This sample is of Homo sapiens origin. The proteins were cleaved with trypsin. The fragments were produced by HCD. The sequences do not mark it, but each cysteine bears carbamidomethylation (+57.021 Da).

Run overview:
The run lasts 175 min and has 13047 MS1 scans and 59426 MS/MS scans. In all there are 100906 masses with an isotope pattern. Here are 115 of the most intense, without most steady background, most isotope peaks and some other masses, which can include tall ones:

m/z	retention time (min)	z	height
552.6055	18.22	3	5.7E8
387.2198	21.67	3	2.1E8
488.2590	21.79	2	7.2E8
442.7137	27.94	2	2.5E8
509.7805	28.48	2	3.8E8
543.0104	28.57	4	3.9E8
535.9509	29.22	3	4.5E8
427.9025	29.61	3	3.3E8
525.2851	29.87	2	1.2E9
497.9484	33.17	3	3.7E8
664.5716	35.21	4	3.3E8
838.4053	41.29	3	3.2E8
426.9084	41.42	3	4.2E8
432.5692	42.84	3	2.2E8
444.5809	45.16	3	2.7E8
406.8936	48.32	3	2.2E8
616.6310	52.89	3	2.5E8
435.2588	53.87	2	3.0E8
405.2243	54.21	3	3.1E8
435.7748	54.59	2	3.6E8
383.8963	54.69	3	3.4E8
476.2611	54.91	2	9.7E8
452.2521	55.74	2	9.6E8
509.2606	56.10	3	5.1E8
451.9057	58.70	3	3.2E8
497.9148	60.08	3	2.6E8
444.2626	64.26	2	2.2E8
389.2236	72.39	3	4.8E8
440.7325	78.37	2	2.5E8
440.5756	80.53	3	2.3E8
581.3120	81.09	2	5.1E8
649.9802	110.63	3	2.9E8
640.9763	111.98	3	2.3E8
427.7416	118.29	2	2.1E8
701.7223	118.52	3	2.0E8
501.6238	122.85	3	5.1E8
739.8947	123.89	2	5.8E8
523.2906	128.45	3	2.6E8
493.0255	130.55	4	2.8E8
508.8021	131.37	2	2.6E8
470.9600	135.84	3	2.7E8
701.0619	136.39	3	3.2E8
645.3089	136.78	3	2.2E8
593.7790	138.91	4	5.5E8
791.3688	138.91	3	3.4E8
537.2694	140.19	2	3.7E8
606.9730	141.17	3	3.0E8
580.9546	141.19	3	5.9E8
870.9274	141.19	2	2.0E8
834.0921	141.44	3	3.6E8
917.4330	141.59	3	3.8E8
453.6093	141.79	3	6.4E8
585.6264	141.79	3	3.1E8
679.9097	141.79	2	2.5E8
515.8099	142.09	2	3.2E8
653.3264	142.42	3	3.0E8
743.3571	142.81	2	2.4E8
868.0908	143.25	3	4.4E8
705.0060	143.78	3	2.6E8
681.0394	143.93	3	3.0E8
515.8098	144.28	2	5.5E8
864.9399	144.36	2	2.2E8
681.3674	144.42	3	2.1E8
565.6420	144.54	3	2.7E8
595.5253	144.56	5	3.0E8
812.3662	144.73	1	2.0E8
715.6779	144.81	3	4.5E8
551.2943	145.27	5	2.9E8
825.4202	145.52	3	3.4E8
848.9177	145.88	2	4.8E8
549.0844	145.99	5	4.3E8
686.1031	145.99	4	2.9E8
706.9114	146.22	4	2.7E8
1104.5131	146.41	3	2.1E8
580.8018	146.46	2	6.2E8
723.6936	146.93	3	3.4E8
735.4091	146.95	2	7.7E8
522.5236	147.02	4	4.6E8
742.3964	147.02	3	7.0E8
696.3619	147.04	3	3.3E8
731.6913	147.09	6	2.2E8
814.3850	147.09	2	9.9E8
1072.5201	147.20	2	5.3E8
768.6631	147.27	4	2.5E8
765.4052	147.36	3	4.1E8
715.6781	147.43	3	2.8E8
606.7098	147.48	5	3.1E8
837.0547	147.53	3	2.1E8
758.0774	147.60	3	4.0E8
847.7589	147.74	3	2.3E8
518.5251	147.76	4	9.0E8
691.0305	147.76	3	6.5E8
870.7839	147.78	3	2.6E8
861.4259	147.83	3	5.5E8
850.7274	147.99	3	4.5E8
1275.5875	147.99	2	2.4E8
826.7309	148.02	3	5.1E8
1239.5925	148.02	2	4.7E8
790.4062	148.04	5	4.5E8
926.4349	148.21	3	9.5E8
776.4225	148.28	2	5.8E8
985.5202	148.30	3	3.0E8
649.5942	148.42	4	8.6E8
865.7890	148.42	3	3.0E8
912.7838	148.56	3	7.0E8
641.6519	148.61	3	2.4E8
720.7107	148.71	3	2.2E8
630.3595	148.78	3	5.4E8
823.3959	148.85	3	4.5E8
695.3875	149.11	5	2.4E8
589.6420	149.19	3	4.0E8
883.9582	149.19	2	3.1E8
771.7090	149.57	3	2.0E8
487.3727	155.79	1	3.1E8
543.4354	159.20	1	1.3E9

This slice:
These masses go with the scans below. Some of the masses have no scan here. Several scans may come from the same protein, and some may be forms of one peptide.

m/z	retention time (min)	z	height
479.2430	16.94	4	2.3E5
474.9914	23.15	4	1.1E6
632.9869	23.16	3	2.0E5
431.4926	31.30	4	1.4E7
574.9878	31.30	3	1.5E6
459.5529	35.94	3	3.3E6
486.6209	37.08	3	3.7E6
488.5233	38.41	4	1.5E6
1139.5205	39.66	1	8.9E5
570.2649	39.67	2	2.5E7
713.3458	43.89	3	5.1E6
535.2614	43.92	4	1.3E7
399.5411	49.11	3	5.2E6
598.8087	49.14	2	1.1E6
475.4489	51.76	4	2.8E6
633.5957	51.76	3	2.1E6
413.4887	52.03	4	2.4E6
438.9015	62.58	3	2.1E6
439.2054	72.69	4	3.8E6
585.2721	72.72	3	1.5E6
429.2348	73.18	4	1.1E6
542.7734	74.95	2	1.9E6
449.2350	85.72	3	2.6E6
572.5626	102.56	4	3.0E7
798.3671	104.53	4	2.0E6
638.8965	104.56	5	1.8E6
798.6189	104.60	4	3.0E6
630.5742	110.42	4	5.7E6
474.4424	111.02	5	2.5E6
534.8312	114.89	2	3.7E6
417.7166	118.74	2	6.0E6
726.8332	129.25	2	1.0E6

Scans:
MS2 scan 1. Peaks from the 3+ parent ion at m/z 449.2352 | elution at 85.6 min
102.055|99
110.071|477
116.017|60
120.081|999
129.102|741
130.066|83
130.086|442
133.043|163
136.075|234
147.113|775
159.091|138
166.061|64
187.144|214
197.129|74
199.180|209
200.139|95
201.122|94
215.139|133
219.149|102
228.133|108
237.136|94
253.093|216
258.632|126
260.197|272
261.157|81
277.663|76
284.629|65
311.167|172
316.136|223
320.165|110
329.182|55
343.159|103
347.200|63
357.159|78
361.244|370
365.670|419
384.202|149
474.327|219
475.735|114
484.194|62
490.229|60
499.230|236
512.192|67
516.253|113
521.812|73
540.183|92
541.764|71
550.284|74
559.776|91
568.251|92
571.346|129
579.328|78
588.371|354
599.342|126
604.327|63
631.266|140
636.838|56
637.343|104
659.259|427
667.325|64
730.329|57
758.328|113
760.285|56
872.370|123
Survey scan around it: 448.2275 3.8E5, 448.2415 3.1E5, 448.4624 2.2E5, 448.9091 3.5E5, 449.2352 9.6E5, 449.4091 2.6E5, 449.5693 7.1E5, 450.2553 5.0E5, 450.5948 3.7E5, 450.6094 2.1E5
ID: FVHDCVNITIK
Probability: 0.99
Source protein: Major prion protein (PRNP, P04156)
Matched peaks: 110.07 = imm(H) | 120.08 = imm(F) | 129.10 = y1-H2O | 130.09 = y1-NH3 | 133.04 = imm(C(cam)) | 147.11 = y1 | 187.14 = int. IT-CO | 197.13 = int. IT-H2O | 200.14 = int. NI-CO | 215.14 = int. IT | 219.15 = a2 | 228.13 = int. NI | 237.14 = int. VH | 253.09 = int. HD | 260.20 = y2 | 329.18 = int. NIT | 361.24 = y3 | 384.20 = b3 | 474.33 = y4 | 499.23 = b4 | 512.19 = int. VHDC | 541.76 = y9-NH3^2 | 550.28 = y9^2 | 571.35 = y5-NH3 | 588.37 = y5 | 631.27 = a5 | 659.26 = b5 | 730.33 = a6 | 758.33 = b6 | 872.37 = b7

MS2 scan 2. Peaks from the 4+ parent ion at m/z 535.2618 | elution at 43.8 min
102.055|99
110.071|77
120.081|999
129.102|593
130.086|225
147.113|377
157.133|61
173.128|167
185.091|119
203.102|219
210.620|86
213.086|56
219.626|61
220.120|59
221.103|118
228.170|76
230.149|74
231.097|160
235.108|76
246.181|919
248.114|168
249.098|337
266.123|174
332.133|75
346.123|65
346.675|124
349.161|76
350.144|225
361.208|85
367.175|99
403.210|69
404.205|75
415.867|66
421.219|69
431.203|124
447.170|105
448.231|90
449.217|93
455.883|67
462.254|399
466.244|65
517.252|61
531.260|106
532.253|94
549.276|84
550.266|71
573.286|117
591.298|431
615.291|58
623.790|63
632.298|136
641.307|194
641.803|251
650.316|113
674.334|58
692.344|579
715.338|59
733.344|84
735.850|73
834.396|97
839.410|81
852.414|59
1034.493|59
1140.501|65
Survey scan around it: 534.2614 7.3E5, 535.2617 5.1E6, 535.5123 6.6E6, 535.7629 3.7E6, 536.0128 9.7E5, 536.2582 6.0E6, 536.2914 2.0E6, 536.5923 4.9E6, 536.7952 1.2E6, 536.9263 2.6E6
ID: QHTVTTTTKGEN(deam)FTETDVK
Probability: 0.95
Source protein: Major prion protein (PRNP, P04156)
Matched peaks: 102.06 = imm(E) | 110.07 = imm(H) | 120.08 = imm(F) | 129.10 = y1-H2O | 130.09 = y1-NH3 | 147.11 = y1 | 185.09 = int. TT-H2O | 203.10 = int. TT | 213.09 = int. TE-H2O | 228.17 = y2-H2O | 230.15 = int. TK | 231.10 = int. TE | 246.18 = y2 | 248.11 = b2-H2O | 249.10 = b2-NH3 | 266.12 = b2 | 346.12 = int. ETD | 346.68 = y6^2 | 349.16 = b3-H2O | 350.14 = b3-NH3 | 361.21 = y3 | 367.18 = b3 | 447.17 = int. TETD | 448.23 = b4-H2O | 449.22 = b4-NH3 | 462.25 = y4 | 466.24 = b4 | 549.28 = b5-H2O | 550.27 = b5-NH3 | 573.29 = y5-H2O | 591.30 = y5 | 641.31 = b12-H2O^2 | 641.80 = b12-NH3^2 | 650.32 = b12^2 | 674.33 = y6-H2O | 692.34 = y6 | 715.34 = b13-NH3^2 | 735.85 = y13^2 | 839.41 = y7 | 852.41 = b8-H2O | 1140.50 = y10

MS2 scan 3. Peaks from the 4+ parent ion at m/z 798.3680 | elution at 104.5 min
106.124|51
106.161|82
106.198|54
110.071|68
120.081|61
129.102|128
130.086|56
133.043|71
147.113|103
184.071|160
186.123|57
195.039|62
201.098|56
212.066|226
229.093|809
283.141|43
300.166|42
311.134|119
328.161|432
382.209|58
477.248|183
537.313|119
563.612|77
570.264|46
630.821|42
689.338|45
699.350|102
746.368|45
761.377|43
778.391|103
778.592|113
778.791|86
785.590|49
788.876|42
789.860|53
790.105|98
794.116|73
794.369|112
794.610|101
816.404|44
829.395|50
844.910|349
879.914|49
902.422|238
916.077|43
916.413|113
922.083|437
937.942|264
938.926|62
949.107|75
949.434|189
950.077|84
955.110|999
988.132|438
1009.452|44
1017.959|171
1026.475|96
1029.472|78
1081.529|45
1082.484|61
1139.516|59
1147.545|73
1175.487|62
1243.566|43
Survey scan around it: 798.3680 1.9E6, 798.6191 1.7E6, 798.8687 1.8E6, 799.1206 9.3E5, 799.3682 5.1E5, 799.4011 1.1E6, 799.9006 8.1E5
ID: NNVVGRLCNECADGSFHLSTRNPDGCLK
Probability: 0.99
Source protein: Basement membrane-specific heparan sulfate proteoglycan core protein (HSPG2, P98160)
Matched peaks: 110.07 = imm(H) | 120.08 = imm(F) | 129.10 = y1-H2O | 130.09 = y1-NH3 | 133.04 = imm(C(cam)) | 147.11 = y1 | 201.10 = a2 | 212.07 = b2-NH3 | 229.09 = b2 | 300.17 = a3 | 311.13 = b3-NH3 | 328.16 = b3 | 477.25 = y4 | 563.61 = y15^3 | 570.26 = b10-NH3^2 | 630.82 = y11^2 | 689.34 = y6 | 699.35 = y12^2 | 794.12 = p-NH3^4 | 794.37 = p-NH3^4 13C | 816.40 = y14^2 | 844.91 = y15^2 | 902.42 = y16^2 | 922.08 = y24^3 | 937.94 = y17^2 | 955.11 = y25^3 | 988.13 = y26^3 | 1009.45 = y18-NH3^2 | 1017.96 = y18^2 | 1082.48 = y19^2 | 1139.52 = y20^2 | 1147.55 = y10

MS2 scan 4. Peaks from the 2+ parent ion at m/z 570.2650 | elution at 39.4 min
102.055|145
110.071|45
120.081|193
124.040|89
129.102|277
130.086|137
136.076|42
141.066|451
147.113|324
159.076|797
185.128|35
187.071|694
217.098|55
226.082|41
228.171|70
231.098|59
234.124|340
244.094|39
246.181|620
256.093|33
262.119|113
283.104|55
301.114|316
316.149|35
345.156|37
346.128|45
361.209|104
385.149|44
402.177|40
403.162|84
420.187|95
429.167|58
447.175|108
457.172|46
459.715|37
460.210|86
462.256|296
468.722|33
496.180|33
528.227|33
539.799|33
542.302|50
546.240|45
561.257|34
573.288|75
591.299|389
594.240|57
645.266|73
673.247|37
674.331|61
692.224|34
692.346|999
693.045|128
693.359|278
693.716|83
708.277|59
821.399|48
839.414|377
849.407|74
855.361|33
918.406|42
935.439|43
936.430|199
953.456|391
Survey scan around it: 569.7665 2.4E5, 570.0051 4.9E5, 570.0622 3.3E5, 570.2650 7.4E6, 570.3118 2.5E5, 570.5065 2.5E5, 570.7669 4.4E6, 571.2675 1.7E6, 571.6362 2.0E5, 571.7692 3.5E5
Relative to scan 2, the neutral mass is about 998.50 Da lighter. Recurring here: scan 2's y1, y2, y3, y4, y5, y6 and y7.
ID: GENFTETDVK
Probability: 0.99
Source protein: Major prion protein (PRNP, P04156)
Matched peaks: 102.06 = imm(E) | 120.08 = imm(F) | 129.10 = y1-H2O | 130.09 = y1-NH3 | 147.11 = y1 | 159.08 = a2 | 187.07 = b2 | 226.08 = int. EN-H2O | 228.17 = y2-H2O | 231.10 = int. TE | 234.12 = int. NF-CO | 244.09 = int. EN | 246.18 = y2 | 262.12 = int. NF | 283.10 = b3-H2O | 301.11 = b3 | 316.15 = int. TDV | 361.21 = y3 | 447.18 = int. TETD | 462.26 = y4 | 468.72 = y8-NH3^2 | 561.26 = p-H2O^2 | 573.29 = y5-H2O | 591.30 = y5 | 674.33 = y6-H2O | 692.35 = y6 | 821.40 = y7-H2O | 839.41 = y7 | 935.44 = y8-H2O | 936.43 = y8-NH3 | 953.46 = y8

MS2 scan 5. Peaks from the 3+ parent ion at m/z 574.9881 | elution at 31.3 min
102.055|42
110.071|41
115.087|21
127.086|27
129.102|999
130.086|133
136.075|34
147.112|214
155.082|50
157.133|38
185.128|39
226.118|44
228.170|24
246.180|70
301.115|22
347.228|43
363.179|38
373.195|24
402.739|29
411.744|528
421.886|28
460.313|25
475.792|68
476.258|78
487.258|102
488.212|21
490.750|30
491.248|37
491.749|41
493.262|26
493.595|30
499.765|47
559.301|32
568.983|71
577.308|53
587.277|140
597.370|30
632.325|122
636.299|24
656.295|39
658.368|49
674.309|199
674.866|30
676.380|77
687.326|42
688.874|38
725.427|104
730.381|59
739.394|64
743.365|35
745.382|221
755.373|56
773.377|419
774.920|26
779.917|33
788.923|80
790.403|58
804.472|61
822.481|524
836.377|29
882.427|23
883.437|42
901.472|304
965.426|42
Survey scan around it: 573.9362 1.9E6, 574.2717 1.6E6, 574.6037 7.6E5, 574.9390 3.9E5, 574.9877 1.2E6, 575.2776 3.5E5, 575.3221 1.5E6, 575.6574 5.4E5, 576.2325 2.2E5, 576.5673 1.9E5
ID: VSREDSVKPGAHLTVK
Probability: 0.99
Source protein: Heterogeneous nuclear ribonucleoprotein A3 (HNRNPA3, P51991)
Matched peaks: 102.06 = imm(E) | 110.07 = imm(H) | 127.09 = int. PG-CO | 129.10 = y1-H2O | 130.09 = y1-NH3 | 147.11 = y1 | 155.08 = int. PG | 226.12 = int. PGA | 228.17 = y2-H2O | 246.18 = y2 | 347.23 = y3 | 363.18 = int. PGAH | 402.74 = y8-H2O^2 | 411.74 = y8^2 | 460.31 = y4 | 475.79 = y9^2 | 476.26 = int. PGAHL | 488.21 = int. SRED | 491.25 = b9-NH3^2 | 491.75 = b9-NH3^2 13C | 499.77 = b9^2 | 568.98 = p-H2O^3 | 577.31 = int. PGAHLT | 587.28 = b5 | 597.37 = y5 | 632.33 = b12^2 | 656.30 = b6-H2O | 674.31 = b6 | 725.43 = y7 | 730.38 = b14-H2O^2 | 739.39 = b14^2 | 745.38 = a7 | 755.37 = b7-H2O | 773.38 = b7 | 779.92 = b15-H2O^2 | 788.92 = b15^2 | 804.47 = y8-H2O | 822.48 = y8 | 901.47 = b8

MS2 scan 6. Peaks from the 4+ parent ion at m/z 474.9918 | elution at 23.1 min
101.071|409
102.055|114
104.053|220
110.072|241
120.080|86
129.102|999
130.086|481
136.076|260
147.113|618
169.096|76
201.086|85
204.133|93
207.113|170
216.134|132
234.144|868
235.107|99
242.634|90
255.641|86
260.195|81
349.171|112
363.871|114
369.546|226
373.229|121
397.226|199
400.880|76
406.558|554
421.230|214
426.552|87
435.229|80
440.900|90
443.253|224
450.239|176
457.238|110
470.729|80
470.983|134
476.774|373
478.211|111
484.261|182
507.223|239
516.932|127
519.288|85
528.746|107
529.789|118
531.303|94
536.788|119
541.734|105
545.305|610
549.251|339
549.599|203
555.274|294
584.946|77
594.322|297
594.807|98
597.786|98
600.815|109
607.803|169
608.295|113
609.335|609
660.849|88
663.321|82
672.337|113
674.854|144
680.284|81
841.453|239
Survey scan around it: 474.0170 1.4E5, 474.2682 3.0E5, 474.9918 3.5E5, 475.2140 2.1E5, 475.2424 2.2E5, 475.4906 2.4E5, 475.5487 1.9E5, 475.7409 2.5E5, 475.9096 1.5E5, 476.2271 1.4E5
ID: ARQQAQIRHQMAEDSK
Probability: 0.99
Source protein: Formin-binding protein 1 (FNBP1, Q96RU3)
Matched peaks: 101.07 = imm(Q) | 102.06 = imm(E) | 104.05 = imm(M) | 110.07 = imm(H) | 129.10 = y1-H2O | 130.09 = y1-NH3 | 147.11 = y1 | 201.09 = int. AE | 216.13 = y2-H2O | 234.14 = y2 | 242.63 = b4^2 | 349.17 = y3 | 363.87 = b9^3 | 406.56 = b10^3 | 450.24 = b11^3 | 470.73 = p-NH3^4 | 470.98 = p-NH3^4 13C | 476.77 = b8^2 | 478.21 = y4 | 484.26 = b4 | 516.93 = b13^3 | 536.79 = b9-NH3^2 | 545.31 = b9^2 | 549.25 = y5 | 555.27 = b14^3 | 600.82 = b10-NH3^2 | 607.80 = y10^2 | 609.34 = b10^2 | 663.32 = y11-NH3^2 | 674.85 = b11^2 | 680.28 = y6

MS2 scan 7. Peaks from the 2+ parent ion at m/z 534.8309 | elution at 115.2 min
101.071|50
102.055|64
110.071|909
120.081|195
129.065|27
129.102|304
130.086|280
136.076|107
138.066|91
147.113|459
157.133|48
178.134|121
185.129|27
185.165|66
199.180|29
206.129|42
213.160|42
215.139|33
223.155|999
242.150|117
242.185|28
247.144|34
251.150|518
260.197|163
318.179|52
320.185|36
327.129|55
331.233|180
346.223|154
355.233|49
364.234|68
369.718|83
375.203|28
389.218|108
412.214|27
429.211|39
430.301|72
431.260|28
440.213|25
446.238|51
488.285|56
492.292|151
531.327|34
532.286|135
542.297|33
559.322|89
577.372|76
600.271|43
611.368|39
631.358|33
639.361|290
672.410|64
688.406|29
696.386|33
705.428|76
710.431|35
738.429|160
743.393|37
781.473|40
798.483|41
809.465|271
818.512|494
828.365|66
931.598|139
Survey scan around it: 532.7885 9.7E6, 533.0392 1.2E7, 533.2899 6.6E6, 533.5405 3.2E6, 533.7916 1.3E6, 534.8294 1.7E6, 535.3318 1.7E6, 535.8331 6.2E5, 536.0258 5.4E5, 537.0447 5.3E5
ID: HILQFVAIK
Probability: 0.99
Source protein: ADP-ribose pyrophosphatase, mitochondrial (NUDT9, Q9BW91)
Matched peaks: 101.07 = imm(Q) | 110.07 = imm(H) | 120.08 = imm(F) | 129.10 = y1-H2O | 130.09 = y1-NH3 | 147.11 = y1 | 157.13 = int. AI-CO | 185.13 = int. AI | 223.16 = a2 | 242.15 = int. LQ | 242.19 = y2-H2O | 247.14 = int. FV | 251.15 = b2 | 260.20 = y2 | 318.18 = int. FVA | 320.19 = b5^2 | 331.23 = y3 | 346.22 = b3-H2O | 355.23 = int. ILQ | 364.23 = b3 | 369.72 = b6^2 | 375.20 = int. QFV | 389.22 = int. LQF | 430.30 = y4 | 446.24 = int. QFVA | 488.29 = int. LQFV | 492.29 = b4 | 577.37 = y5 | 611.37 = a5 | 639.36 = b5 | 688.41 = y6-NH3 | 705.43 = y6 | 710.43 = a6 | 738.43 = b6 | 781.47 = a7 | 809.47 = b7 | 818.51 = y7 | 931.60 = y8

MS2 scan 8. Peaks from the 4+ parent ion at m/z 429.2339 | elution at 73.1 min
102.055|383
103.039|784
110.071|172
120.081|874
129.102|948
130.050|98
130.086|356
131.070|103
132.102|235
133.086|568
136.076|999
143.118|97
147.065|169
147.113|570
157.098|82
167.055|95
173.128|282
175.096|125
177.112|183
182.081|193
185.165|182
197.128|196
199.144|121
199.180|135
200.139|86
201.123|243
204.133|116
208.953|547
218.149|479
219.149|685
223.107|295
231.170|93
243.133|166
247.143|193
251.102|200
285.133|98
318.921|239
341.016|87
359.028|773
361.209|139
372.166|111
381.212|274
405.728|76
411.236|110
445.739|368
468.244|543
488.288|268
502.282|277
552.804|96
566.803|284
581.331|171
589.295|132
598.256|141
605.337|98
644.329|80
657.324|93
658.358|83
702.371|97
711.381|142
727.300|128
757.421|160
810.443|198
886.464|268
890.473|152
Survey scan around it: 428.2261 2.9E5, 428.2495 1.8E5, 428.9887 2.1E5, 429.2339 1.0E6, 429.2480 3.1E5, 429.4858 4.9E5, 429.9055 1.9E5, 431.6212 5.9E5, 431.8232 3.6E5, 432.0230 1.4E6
ID: FVKERTEIELSYAK at M+1
Probability: 0.99
Source protein: Formin-binding protein 1 (FNBP1, Q96RU3)
Matched peaks: 102.06 = imm(E) | 120.08 = imm(F) | 129.10 = y1-H2O | 130.09 = y1-NH3 | 136.08 = imm(Y) | 147.11 = y1 | 200.14 = y2-H2O | 201.12 = y2-NH3 | 218.15 = y2 | 219.15 = a2 | 247.14 = b2 | 381.21 = y3 | 445.74 = b7^2 | 468.24 = y4 | 502.28 = b8^2 | 566.80 = b9^2 | 581.33 = y5 | 890.47 = b7

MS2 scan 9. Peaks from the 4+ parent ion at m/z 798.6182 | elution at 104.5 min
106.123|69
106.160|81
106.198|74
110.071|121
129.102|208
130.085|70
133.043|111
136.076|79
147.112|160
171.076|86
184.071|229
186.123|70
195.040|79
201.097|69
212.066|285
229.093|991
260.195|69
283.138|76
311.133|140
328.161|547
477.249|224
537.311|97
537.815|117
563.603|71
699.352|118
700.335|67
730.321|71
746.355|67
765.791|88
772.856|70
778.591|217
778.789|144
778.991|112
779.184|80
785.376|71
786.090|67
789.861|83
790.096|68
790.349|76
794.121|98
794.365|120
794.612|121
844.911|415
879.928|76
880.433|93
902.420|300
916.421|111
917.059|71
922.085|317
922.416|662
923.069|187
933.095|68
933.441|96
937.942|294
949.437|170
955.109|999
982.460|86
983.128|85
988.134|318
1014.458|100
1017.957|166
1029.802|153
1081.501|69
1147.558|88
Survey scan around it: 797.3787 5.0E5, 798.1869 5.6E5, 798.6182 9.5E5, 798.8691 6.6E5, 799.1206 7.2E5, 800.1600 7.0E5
ID: NNVVGRLCNECADGSFHLSTRNPDGCLK at M+1
Probability: 0.85
Lower-ranked matches: none of these [0.15]
Source protein: Basement membrane-specific heparan sulfate proteoglycan core protein (HSPG2, P98160)
Matched peaks: 110.07 = imm(H) | 129.10 = y1-H2O | 130.09 = y1-NH3 | 133.04 = imm(C(cam)) | 147.11 = y1 | 201.10 = a2 | 212.07 = b2-NH3 | 229.09 = b2 | 260.20 = y2 | 311.13 = b3-NH3 | 328.16 = b3 | 477.25 = y4 | 563.60 = y15^3 | 699.35 = y12^2 | 794.12 = p-NH3^4 | 794.37 = p-NH3^4 13C | 794.61 = p-NH3^4 13C2 | 844.91 = y15^2 | 902.42 = y16^2 | 922.09 = y24^3 | 922.42 = y24^3 13C | 937.94 = y17^2 | 955.11 = y25^3 | 988.13 = y26^3 | 1017.96 = y18^2 | 1147.56 = y10

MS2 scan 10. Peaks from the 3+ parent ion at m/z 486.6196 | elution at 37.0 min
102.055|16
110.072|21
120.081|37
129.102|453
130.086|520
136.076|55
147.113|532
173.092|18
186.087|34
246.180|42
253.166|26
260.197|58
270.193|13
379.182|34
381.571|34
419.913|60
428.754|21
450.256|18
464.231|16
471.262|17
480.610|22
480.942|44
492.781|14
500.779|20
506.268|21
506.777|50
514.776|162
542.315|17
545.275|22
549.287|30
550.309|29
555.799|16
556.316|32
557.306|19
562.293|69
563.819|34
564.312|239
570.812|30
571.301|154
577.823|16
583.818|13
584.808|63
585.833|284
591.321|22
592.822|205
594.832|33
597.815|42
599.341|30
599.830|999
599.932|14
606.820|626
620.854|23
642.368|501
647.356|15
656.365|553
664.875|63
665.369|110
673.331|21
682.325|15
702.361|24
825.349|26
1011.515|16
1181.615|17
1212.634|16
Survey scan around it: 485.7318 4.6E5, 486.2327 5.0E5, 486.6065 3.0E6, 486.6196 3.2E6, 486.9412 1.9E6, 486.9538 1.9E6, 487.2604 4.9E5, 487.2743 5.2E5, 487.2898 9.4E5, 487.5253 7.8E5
ID: IRSVASREEVAIK
Probability: 0.99
Source protein: Histidine--tRNA ligase, mitochondrial (HARS2, P49590)
Matched peaks: 102.06 = imm(E) | 129.10 = y1-H2O | 130.09 = y1-NH3 | 147.11 = y1 | 253.17 = b2-NH3 | 260.20 = y2 | 270.19 = b2 | 450.26 = b8^2 | 480.61 = p-H2O^3 | 480.94 = p-NH3^3 | 492.78 = y9-H2O^2 | 506.27 = b9-NH3^2 | 514.78 = b9^2 | 542.32 = y5-NH3 | 555.80 = b10-NH3^2 | 564.31 = b10^2 | 585.83 = y11-H2O^2 | 591.32 = b11-NH3^2 | 594.83 = y11^2 | 599.83 = b11^2 | 1011.52 = b9-NH3

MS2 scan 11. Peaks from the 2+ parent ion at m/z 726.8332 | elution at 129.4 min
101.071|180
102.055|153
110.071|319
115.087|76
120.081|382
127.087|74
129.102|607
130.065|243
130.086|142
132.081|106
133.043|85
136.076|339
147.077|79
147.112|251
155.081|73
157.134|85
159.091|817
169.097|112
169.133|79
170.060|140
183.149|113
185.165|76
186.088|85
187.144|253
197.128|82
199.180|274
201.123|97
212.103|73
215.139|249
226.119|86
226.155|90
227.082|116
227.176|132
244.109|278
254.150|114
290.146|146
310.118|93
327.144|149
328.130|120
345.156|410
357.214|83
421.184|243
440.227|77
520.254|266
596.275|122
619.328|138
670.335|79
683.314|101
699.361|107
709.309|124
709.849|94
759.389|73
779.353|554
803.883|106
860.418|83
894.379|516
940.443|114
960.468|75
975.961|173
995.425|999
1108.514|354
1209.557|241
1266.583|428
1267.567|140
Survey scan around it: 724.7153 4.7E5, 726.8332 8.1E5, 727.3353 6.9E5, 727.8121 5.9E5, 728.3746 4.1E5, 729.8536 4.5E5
ID: WGTLTDCVVMRD
Probability: 0.99
Source protein: Heterogeneous nuclear ribonucleoprotein A3 (HNRNPA3, P51991) (or a close relative)
Matched peaks: 133.04 = imm(C(cam)) | 159.09 = imm(W) | 187.14 = int. TL-CO | 197.13 = int. TL-H2O | 215.14 = int. TL | 244.11 = b2 | 290.15 = y2 | 327.14 = b3-H2O | 345.16 = b3 | 421.18 = y3 | 440.23 = b4-H2O | 520.25 = y4 | 596.28 = y10-H2O^2 | 619.33 = y5 | 779.35 = y6 | 894.38 = y7 | 995.43 = y8 | 1108.51 = y9 | 1209.56 = y10 | 1266.58 = y11

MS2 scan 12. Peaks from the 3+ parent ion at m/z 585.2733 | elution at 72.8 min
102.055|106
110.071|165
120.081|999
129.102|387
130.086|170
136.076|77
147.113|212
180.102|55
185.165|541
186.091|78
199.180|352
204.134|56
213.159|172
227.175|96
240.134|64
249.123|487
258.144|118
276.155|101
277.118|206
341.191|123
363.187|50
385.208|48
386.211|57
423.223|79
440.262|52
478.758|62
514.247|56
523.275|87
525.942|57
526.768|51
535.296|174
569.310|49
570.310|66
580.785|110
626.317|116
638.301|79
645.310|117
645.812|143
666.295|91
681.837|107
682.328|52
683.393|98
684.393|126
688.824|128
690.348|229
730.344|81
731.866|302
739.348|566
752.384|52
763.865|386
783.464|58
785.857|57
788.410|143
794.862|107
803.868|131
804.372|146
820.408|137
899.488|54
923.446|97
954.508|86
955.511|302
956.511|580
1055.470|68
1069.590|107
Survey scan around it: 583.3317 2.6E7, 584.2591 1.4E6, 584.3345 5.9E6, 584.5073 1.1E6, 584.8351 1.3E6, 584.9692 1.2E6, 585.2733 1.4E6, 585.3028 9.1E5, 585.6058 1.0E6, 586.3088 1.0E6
ID: FETTDDSLREHFEK
Probability: 0.99
Source protein: Heterogeneous nuclear ribonucleoprotein A3 (HNRNPA3, P51991)
Matched peaks: 102.06 = imm(E) | 110.07 = imm(H) | 120.08 = imm(F) | 129.10 = y1-H2O | 130.09 = y1-NH3 | 147.11 = y1 | 249.12 = a2 | 258.14 = y2-H2O | 276.16 = y2 | 277.12 = b2 | 423.22 = y3 | 523.28 = y8^2 | 580.79 = y9^2 | 638.30 = y10^2 | 666.30 = b11^2 | 688.82 = y11^2 | 730.34 = y12-H2O^2 | 739.35 = y12^2 | 794.86 = y13-H2O^2 | 803.87 = y13^2 | 804.37 = y13^2 13C

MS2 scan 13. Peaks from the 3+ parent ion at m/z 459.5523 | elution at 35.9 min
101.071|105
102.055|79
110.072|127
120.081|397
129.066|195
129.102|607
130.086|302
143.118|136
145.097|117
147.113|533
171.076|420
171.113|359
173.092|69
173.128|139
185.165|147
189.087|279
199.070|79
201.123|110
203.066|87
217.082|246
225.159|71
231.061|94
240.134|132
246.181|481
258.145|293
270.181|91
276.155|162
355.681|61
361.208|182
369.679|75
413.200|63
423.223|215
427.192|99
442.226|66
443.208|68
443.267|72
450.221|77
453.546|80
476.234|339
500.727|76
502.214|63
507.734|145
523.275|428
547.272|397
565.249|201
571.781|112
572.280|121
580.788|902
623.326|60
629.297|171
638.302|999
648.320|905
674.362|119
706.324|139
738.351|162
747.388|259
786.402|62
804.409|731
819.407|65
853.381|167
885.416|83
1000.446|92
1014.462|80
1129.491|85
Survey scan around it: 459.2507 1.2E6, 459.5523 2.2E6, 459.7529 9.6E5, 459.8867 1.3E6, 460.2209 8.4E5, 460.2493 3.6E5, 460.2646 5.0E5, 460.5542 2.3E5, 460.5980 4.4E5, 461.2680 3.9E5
Relative to scan 12, the neutral mass is about 377.16 Da lighter. The peaks in common include scan 12's y1, y2, y3, y8^2, y9^2 and y10^2.
ID: TDDSLREHFEK
Probability: 0.99
Source protein: Heterogeneous nuclear ribonucleoprotein A3 (HNRNPA3, P51991)
Matched peaks: 102.06 = imm(E) | 110.07 = imm(H) | 120.08 = imm(F) | 129.10 = y1-H2O | 130.09 = y1-NH3 | 147.11 = y1 | 189.09 = a2 | 199.07 = b2-H2O | 217.08 = b2 | 258.15 = y2-H2O | 276.16 = y2 | 423.22 = y3 | 453.55 = p-H2O^3 | 523.28 = y8^2 | 571.78 = y9-H2O^2 | 572.28 = y9-NH3^2 | 580.79 = y9^2 | 629.30 = y10-H2O^2 | 638.30 = y10^2

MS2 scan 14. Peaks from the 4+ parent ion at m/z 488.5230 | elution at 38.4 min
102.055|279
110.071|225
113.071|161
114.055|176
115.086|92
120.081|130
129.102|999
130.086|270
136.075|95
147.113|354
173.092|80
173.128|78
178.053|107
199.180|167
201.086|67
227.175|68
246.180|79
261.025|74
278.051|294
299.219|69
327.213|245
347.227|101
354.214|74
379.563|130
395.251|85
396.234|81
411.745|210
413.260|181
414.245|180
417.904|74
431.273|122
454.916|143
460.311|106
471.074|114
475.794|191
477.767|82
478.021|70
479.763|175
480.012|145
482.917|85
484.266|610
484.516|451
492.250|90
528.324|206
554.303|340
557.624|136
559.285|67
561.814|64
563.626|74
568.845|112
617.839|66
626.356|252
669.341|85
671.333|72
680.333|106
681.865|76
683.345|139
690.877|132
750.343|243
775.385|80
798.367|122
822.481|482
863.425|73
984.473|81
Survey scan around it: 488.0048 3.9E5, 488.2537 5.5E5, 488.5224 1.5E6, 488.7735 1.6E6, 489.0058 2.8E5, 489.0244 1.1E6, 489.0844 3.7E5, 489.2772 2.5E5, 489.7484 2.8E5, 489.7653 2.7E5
Compared with scan 5, this peptide measures about 228.12 Da heavier. The peaks in common include that scan's y1, y2, y3, y4, y8, y8^2 and y9^2.
ID: RAVSR(cit)EDSVKPGAHLTVK
Probability: 0.90
Source protein: Heterogeneous nuclear ribonucleoprotein A3 (HNRNPA3, P51991)
Matched peaks: 102.06 = imm(E) | 110.07 = imm(H) | 129.10 = y1-H2O | 130.09 = y1-NH3 | 147.11 = y1 | 246.18 = y2 | 299.22 = a3 | 327.21 = b3 | 347.23 = y3 | 354.21 = y7-H2O^2 | 379.56 = y11^3 | 396.23 = b4-H2O | 411.75 = y8^2 | 414.25 = b4 | 417.90 = y12^3 | 460.31 = y4 | 475.79 = y9^2 | 484.27 = p-NH3^4 | 484.52 = p-NH3^4 13C | 492.25 = b9-H2O^2 | 554.30 = b5-NH3 | 568.85 = y11^2 | 617.84 = y12-NH3^2 | 626.36 = y12^2 | 669.34 = b13-NH3^2 | 681.87 = y13-H2O^2 | 683.35 = b6-NH3 | 690.88 = y13^2 | 798.37 = b7-NH3 | 822.48 = y8 | 984.47 = b9-NH3

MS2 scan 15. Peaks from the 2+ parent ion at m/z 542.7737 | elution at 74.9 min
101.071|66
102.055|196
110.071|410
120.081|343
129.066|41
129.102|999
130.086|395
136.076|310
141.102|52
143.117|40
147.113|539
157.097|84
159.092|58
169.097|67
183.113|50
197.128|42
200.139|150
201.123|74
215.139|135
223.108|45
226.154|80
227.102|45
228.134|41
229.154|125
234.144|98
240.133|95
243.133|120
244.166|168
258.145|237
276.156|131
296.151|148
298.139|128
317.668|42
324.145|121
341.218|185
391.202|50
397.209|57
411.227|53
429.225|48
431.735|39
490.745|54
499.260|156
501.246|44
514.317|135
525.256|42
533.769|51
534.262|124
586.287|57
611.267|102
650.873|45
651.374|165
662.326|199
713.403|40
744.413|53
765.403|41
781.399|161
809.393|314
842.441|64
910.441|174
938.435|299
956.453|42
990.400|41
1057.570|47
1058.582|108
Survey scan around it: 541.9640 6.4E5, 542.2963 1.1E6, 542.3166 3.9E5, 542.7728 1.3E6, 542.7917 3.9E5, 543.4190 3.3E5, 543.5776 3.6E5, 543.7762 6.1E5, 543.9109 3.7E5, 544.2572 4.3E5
ID: NLRDYFEK
Probability: 0.98
Source protein: Heterogeneous nuclear ribonucleoprotein A3 (HNRNPA3, P51991)
Matched peaks: 102.06 = imm(E) | 120.08 = imm(F) | 129.10 = y1-H2O | 130.09 = y1-NH3 | 136.08 = imm(Y) | 147.11 = y1 | 200.14 = a2 | 228.13 = b2 | 258.15 = y2-H2O | 276.16 = y2 | 499.26 = b4 | 533.77 = p-H2O^2 | 534.26 = p-NH3^2 | 586.29 = y4 | 662.33 = b5 | 781.40 = a6 | 809.39 = b6 | 910.44 = a7 | 938.44 = b7

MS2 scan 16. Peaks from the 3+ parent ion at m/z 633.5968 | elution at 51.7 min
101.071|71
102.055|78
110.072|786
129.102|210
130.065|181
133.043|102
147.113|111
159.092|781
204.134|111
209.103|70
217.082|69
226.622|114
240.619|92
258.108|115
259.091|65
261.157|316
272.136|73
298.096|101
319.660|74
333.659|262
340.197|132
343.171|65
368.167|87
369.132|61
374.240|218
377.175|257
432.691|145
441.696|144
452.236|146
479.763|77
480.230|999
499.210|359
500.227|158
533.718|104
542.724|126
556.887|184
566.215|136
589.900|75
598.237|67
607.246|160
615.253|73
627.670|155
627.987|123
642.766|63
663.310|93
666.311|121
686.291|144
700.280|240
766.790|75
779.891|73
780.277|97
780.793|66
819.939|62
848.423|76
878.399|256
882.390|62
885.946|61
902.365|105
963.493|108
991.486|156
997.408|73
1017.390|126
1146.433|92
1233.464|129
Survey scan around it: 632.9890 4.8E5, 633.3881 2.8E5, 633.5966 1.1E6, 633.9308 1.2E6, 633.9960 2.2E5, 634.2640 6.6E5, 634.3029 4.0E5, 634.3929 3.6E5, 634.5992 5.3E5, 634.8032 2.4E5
ID: RDAHWSEDSEADCHAL
Probability: 0.99
Source protein: ADP-ribose pyrophosphatase, mitochondrial (NUDT9, Q9BW91)
Matched peaks: 102.06 = imm(E) | 110.07 = imm(H) | 133.04 = imm(C(cam)) | 159.09 = imm(W) | 209.10 = int. AH | 217.08 = int. SE | 240.62 = b4^2 | 272.14 = b2 | 298.10 = int. CH | 333.66 = b5^2 | 340.20 = y3 | 343.17 = b3 | 368.17 = b6-H2O^2 | 369.13 = int. CHA | 377.18 = b6^2 | 432.69 = b7-H2O^2 | 441.70 = b7^2 | 452.24 = a4 | 480.23 = b4 | 499.21 = b8^2 | 500.23 = y4 | 533.72 = b9-H2O^2 | 542.72 = b9^2 | 598.24 = b10-H2O^2 | 607.25 = b10^2 | 615.25 = y5 | 642.77 = b11^2 | 666.31 = b5 | 686.29 = y6 | 700.28 = b12^2 | 882.39 = b7 | 902.37 = y8 | 997.41 = b8 | 1017.39 = y9 | 1146.43 = y10 | 1233.46 = y11

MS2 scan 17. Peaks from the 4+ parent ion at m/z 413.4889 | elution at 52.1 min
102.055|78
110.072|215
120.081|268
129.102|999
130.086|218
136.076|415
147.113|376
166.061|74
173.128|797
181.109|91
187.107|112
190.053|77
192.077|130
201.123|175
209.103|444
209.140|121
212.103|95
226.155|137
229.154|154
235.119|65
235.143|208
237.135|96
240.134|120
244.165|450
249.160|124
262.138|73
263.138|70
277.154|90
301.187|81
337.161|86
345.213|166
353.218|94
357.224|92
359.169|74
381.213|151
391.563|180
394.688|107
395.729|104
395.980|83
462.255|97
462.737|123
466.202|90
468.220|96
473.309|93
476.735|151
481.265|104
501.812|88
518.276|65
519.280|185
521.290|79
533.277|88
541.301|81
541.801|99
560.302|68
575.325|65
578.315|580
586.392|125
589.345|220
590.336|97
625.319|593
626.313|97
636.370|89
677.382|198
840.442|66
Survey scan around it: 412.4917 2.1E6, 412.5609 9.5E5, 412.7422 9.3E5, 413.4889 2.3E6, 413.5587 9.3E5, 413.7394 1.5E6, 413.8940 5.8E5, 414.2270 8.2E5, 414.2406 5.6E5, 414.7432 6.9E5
ID: AHQEKPNFIIKTPK
Probability: 0.99
Source protein: Histidine--tRNA ligase, mitochondrial (HARS2, P49590)
Matched peaks: 102.06 = imm(E) | 110.07 = imm(H) | 120.08 = imm(F) | 129.10 = y1-H2O | 130.09 = y1-NH3 | 147.11 = y1 | 181.11 = a2 | 209.10 = b2 | 226.16 = y2-H2O | 244.17 = y2 | 337.16 = b3 | 345.21 = y3 | 353.22 = y9^3 | 359.17 = int. PNF | 394.69 = b7-NH3^2 | 395.73 = y13^4 | 395.98 = y13^4 13C | 466.20 = b4 | 468.22 = b8-NH3^2 | 473.31 = y4 | 476.74 = b8^2 | 533.28 = b9^2 | 586.39 = y5

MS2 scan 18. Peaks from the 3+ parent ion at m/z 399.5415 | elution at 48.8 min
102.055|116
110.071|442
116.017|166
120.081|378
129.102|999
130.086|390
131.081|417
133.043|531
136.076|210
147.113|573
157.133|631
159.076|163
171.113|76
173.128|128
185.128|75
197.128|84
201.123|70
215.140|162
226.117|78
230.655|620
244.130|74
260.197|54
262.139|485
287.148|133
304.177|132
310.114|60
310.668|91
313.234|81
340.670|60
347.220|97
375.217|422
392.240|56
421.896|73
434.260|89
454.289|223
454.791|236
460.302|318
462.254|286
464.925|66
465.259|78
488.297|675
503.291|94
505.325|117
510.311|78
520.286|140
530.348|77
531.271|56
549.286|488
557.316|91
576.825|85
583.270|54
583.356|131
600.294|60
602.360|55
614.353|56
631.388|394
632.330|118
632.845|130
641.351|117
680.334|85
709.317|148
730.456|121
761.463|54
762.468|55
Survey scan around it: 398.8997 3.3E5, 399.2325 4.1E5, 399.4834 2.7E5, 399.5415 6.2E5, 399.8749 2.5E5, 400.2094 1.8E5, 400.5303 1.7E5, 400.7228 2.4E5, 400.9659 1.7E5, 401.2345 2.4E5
ID: FRAICSSIDK
Probability: 0.99
Source protein: Histidine--tRNA ligase, mitochondrial (HARS2, P49590)
Matched peaks: 120.08 = imm(F) | 129.10 = y1-H2O | 130.09 = y1-NH3 | 133.04 = imm(C(cam)) | 147.11 = y1 | 244.13 = y2-H2O | 262.14 = y2 | 287.15 = b2-NH3 | 304.18 = b2 | 347.22 = a3 | 375.22 = b3 | 460.30 = a4 | 462.25 = y4 | 488.30 = b4 | 531.27 = y5-H2O | 549.29 = y5 | 709.32 = y6

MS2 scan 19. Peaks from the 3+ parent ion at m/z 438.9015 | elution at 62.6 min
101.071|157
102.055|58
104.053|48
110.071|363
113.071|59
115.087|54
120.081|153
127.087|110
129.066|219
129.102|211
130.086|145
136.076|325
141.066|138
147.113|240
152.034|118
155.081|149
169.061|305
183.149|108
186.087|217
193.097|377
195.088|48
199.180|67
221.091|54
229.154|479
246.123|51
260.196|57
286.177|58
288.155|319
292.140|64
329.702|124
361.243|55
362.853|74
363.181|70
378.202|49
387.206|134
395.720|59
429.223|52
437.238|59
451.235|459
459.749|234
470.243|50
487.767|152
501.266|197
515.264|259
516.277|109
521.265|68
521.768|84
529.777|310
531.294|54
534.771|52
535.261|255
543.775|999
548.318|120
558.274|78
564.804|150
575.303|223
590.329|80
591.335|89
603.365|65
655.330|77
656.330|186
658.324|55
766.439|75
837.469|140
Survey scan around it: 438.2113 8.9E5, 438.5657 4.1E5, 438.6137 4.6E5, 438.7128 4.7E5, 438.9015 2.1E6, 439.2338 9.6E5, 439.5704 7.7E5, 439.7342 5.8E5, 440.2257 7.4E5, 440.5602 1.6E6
ID: RRFDPTQQGPI
Probability: 0.85
Lower-ranked matches: none of these [0.15]
Source protein: Disintegrin and metalloproteinase domain-containing protein 23 (ADAM23, O75077)
Matched peaks: 101.07 = imm(Q) | 120.08 = imm(F) | 229.15 = y2 | 286.18 = y3 | 288.16 = b4^2 | 378.20 = b6-H2O^2 | 387.21 = b6^2 | 451.24 = b7^2 | 515.26 = b8^2 | 534.77 = b9-H2O^2 | 535.26 = b9-NH3^2 | 543.78 = b9^2 | 558.27 = b4-NH3 | 575.30 = b4 | 655.33 = b5-NH3

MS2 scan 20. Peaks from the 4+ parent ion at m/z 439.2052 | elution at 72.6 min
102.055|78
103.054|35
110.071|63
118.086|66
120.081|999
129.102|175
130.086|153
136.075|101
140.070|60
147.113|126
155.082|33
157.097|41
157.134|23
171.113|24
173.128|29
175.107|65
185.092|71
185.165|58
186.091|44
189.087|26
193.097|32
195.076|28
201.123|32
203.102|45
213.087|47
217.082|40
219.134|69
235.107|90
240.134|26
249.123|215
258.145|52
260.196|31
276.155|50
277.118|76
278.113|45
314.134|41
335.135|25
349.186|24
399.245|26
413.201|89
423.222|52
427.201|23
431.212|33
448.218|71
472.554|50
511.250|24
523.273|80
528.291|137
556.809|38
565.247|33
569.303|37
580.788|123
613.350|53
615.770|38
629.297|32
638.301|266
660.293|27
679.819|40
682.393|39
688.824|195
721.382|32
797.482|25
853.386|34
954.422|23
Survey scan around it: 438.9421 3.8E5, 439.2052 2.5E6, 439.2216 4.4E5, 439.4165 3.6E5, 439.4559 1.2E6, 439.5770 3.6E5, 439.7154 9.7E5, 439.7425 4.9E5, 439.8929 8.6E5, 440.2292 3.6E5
Same neutral mass as scan 12, in a different charge state and at about the same time. Shared peaks include that scan's b2, y1, y2, y3, y8^2, y9^2, y10^2 and y11^2.
ID: FETTDDSLREHFEK
Probability: 0.99
Source protein: Heterogeneous nuclear ribonucleoprotein A3 (HNRNPA3, P51991)
Matched peaks: 102.06 = imm(E) | 110.07 = imm(H) | 120.08 = imm(F) | 129.10 = y1-H2O | 130.09 = y1-NH3 | 147.11 = y1 | 173.13 = int. SL-CO | 175.11 = int. TT-CO | 185.09 = int. TT-H2O | 189.09 = int. TD-CO | 201.12 = int. SL | 203.10 = int. TT | 217.08 = int. TD | 249.12 = a2 | 258.15 = y2-H2O | 276.16 = y2 | 277.12 = b2 | 349.19 = y8^3 | 423.22 = y3 | 523.27 = y8^2 | 580.79 = y9^2 | 629.30 = y10-H2O^2 | 638.30 = y10^2 | 679.82 = y11-H2O^2 | 688.82 = y11^2

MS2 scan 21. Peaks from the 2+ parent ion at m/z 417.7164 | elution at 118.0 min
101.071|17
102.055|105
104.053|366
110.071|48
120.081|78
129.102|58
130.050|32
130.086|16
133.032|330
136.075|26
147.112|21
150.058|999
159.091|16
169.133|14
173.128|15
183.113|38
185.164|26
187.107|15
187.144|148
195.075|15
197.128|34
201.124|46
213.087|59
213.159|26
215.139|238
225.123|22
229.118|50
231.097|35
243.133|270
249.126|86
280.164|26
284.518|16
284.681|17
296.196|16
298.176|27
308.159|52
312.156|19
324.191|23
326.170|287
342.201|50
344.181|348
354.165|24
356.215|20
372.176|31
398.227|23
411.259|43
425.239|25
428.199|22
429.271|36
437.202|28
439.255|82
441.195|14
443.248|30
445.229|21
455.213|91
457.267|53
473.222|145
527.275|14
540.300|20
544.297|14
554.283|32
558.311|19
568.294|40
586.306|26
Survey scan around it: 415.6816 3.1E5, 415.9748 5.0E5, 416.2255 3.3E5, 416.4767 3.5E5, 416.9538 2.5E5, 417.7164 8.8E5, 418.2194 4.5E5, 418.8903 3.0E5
ID: IETIEVM
Probability: 0.95
Source protein: Heterogeneous nuclear ribonucleoprotein A3 (HNRNPA3, P51991)
Matched peaks: 102.06 = imm(E) | 104.05 = imm(M) | 150.06 = y1 | 201.12 = int. EV-CO | 213.09 = int. ET-H2O | 215.14 = a2 | 225.12 = b2-H2O | 229.12 = int. EV | 231.10 = int. ET | 243.13 = b2 | 249.13 = y2 | 324.19 = int. IEV-H2O | 326.17 = b3-H2O | 342.20 = int. IEV | 344.18 = b3 | 429.27 = a4 | 439.26 = b4-H2O | 443.25 = int. TIEV | 457.27 = b4 | 473.22 = int. ETIE | 558.31 = a5 | 568.29 = b5-H2O | 586.31 = b5

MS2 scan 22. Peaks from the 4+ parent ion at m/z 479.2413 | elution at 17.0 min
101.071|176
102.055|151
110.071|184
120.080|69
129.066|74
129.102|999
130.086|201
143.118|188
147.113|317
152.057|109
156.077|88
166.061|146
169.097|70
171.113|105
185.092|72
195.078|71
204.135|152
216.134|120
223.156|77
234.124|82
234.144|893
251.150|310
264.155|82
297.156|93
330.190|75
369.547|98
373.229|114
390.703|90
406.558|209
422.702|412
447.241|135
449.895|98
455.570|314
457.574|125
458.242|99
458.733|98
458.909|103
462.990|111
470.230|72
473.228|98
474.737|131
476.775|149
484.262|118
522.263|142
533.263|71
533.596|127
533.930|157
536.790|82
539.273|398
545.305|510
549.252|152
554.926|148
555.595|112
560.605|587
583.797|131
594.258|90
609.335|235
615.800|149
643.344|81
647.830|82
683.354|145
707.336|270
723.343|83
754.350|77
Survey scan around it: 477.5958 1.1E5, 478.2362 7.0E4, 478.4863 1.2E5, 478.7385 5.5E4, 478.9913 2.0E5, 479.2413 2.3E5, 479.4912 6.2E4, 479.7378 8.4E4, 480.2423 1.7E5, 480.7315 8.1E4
ID: ARQQAQIRHQM(ox)AEDSK at M+1
Probability: 0.99
Source protein: Formin-binding protein 1 (FNBP1, Q96RU3)
Matched peaks: 101.07 = imm(Q) | 102.06 = imm(E) | 110.07 = imm(H) | 129.10 = y1-H2O | 130.09 = y1-NH3 | 147.11 = y1 | 216.13 = y2-H2O | 234.12 = b4-NH3^2 | 234.14 = y2 | 406.56 = b10^3 | 455.57 = b11^3 | 462.99 = p-CH4SO^4 | 474.74 = p-NH3^4 | 476.78 = b8^2 | 484.26 = b4 | 522.26 = b13^3 | 536.79 = b9-NH3^2 | 545.31 = b9^2 | 549.25 = y5 | 560.61 = b14^3 | 583.80 = y10-CH4SO^2 | 609.34 = b10^2 | 615.80 = y10^2 | 683.35 = b6

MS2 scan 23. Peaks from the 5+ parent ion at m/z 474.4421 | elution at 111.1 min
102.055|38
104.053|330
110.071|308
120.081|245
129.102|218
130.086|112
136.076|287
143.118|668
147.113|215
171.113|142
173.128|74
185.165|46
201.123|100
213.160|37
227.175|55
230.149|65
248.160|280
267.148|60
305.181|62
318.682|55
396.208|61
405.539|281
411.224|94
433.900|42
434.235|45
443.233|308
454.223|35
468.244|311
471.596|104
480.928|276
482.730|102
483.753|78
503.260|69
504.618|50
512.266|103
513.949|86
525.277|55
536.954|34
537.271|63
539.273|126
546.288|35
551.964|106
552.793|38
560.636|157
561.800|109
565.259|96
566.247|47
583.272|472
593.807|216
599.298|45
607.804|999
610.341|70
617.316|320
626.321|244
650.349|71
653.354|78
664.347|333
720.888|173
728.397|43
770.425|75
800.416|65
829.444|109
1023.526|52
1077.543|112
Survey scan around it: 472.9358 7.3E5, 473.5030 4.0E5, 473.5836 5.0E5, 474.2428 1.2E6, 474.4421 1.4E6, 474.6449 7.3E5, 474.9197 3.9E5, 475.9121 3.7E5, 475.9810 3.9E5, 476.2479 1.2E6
ID: no confident match

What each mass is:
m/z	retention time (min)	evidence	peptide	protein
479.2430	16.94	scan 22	ARQQAQIRHQM(ox)AEDSK at M+1	FNBP1
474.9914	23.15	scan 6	ARQQAQIRHQMAEDSK	FNBP1
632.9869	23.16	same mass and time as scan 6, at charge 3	ARQQAQIRHQMAEDSK	FNBP1
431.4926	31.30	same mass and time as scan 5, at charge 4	VSREDSVKPGAHLTVK	HNRNPA3
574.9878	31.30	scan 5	VSREDSVKPGAHLTVK	HNRNPA3
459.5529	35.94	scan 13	TDDSLREHFEK	HNRNPA3
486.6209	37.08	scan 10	IRSVASREEVAIK	HARS2
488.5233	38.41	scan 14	RAVSR(cit)EDSVKPGAHLTVK	HNRNPA3
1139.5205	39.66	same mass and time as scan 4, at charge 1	GENFTETDVK	PRNP
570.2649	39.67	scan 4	GENFTETDVK	PRNP
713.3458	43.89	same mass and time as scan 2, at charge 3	QHTVTTTTKGEN(deam)FTETDVK	PRNP
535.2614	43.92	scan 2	QHTVTTTTKGEN(deam)FTETDVK	PRNP
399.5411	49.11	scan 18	FRAICSSIDK	HARS2
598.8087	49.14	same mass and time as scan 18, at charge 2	FRAICSSIDK	HARS2
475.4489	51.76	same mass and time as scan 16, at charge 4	RDAHWSEDSEADCHAL	NUDT9
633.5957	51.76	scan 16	RDAHWSEDSEADCHAL	NUDT9
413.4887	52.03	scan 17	AHQEKPNFIIKTPK	HARS2
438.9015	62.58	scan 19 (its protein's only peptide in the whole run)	RRFDPTQQGPI	ADAM23 (rests on one peptide)
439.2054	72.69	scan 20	FETTDDSLREHFEK	HNRNPA3
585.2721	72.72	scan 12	FETTDDSLREHFEK	HNRNPA3
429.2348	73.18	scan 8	FVKERTEIELSYAK at M+1	FNBP1
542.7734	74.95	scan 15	NLRDYFEK	HNRNPA3
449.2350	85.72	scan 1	FVHDCVNITIK	PRNP
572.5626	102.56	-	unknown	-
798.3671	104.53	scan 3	NNVVGRLCNECADGSFHLSTRNPDGCLK	HSPG2
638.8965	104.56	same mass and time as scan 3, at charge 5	NNVVGRLCNECADGSFHLSTRNPDGCLK	HSPG2
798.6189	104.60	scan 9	NNVVGRLCNECADGSFHLSTRNPDGCLK at M+1	HSPG2
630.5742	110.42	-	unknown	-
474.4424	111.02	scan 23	unknown	-
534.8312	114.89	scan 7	HILQFVAIK	NUDT9
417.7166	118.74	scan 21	IETIEVM	HNRNPA3
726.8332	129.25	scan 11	WGTLTDCVVMRD	HNRNPA3 (or a close relative)

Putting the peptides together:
- Scans 1, 2 and 4: 3 peptides of Major prion protein (PRNP, P04156). These scans cover residues 175-204 of its 253 residues.
- Scans 5, 11, 12, 13, 14, 15, 20 and 21: 7 peptides of Heterogeneous nuclear ribonucleoprotein A3 (HNRNPA3, P51991). These scans cover residues 44-69, 109-126, 141-148 and 152-158 of its 378 residues. 1 of the peptides could also come from a close relative.
- Scans 6, 8 and 22: 2 peptides of Formin-binding protein 1 (FNBP1, Q96RU3). These scans cover residues 31-44 and 172-187 of its 617 residues.
- Scans 7 and 16: 2 peptides of ADP-ribose pyrophosphatase, mitochondrial (NUDT9, Q9BW91). These scans cover residues 195-203 and 335-350 of its 350 residues.
- Scans 10, 17 and 18: 3 peptides of Histidine--tRNA ligase, mitochondrial (HARS2, P49590). These scans cover residues 48-61, 232-241 and 479-491 of its 506 residues.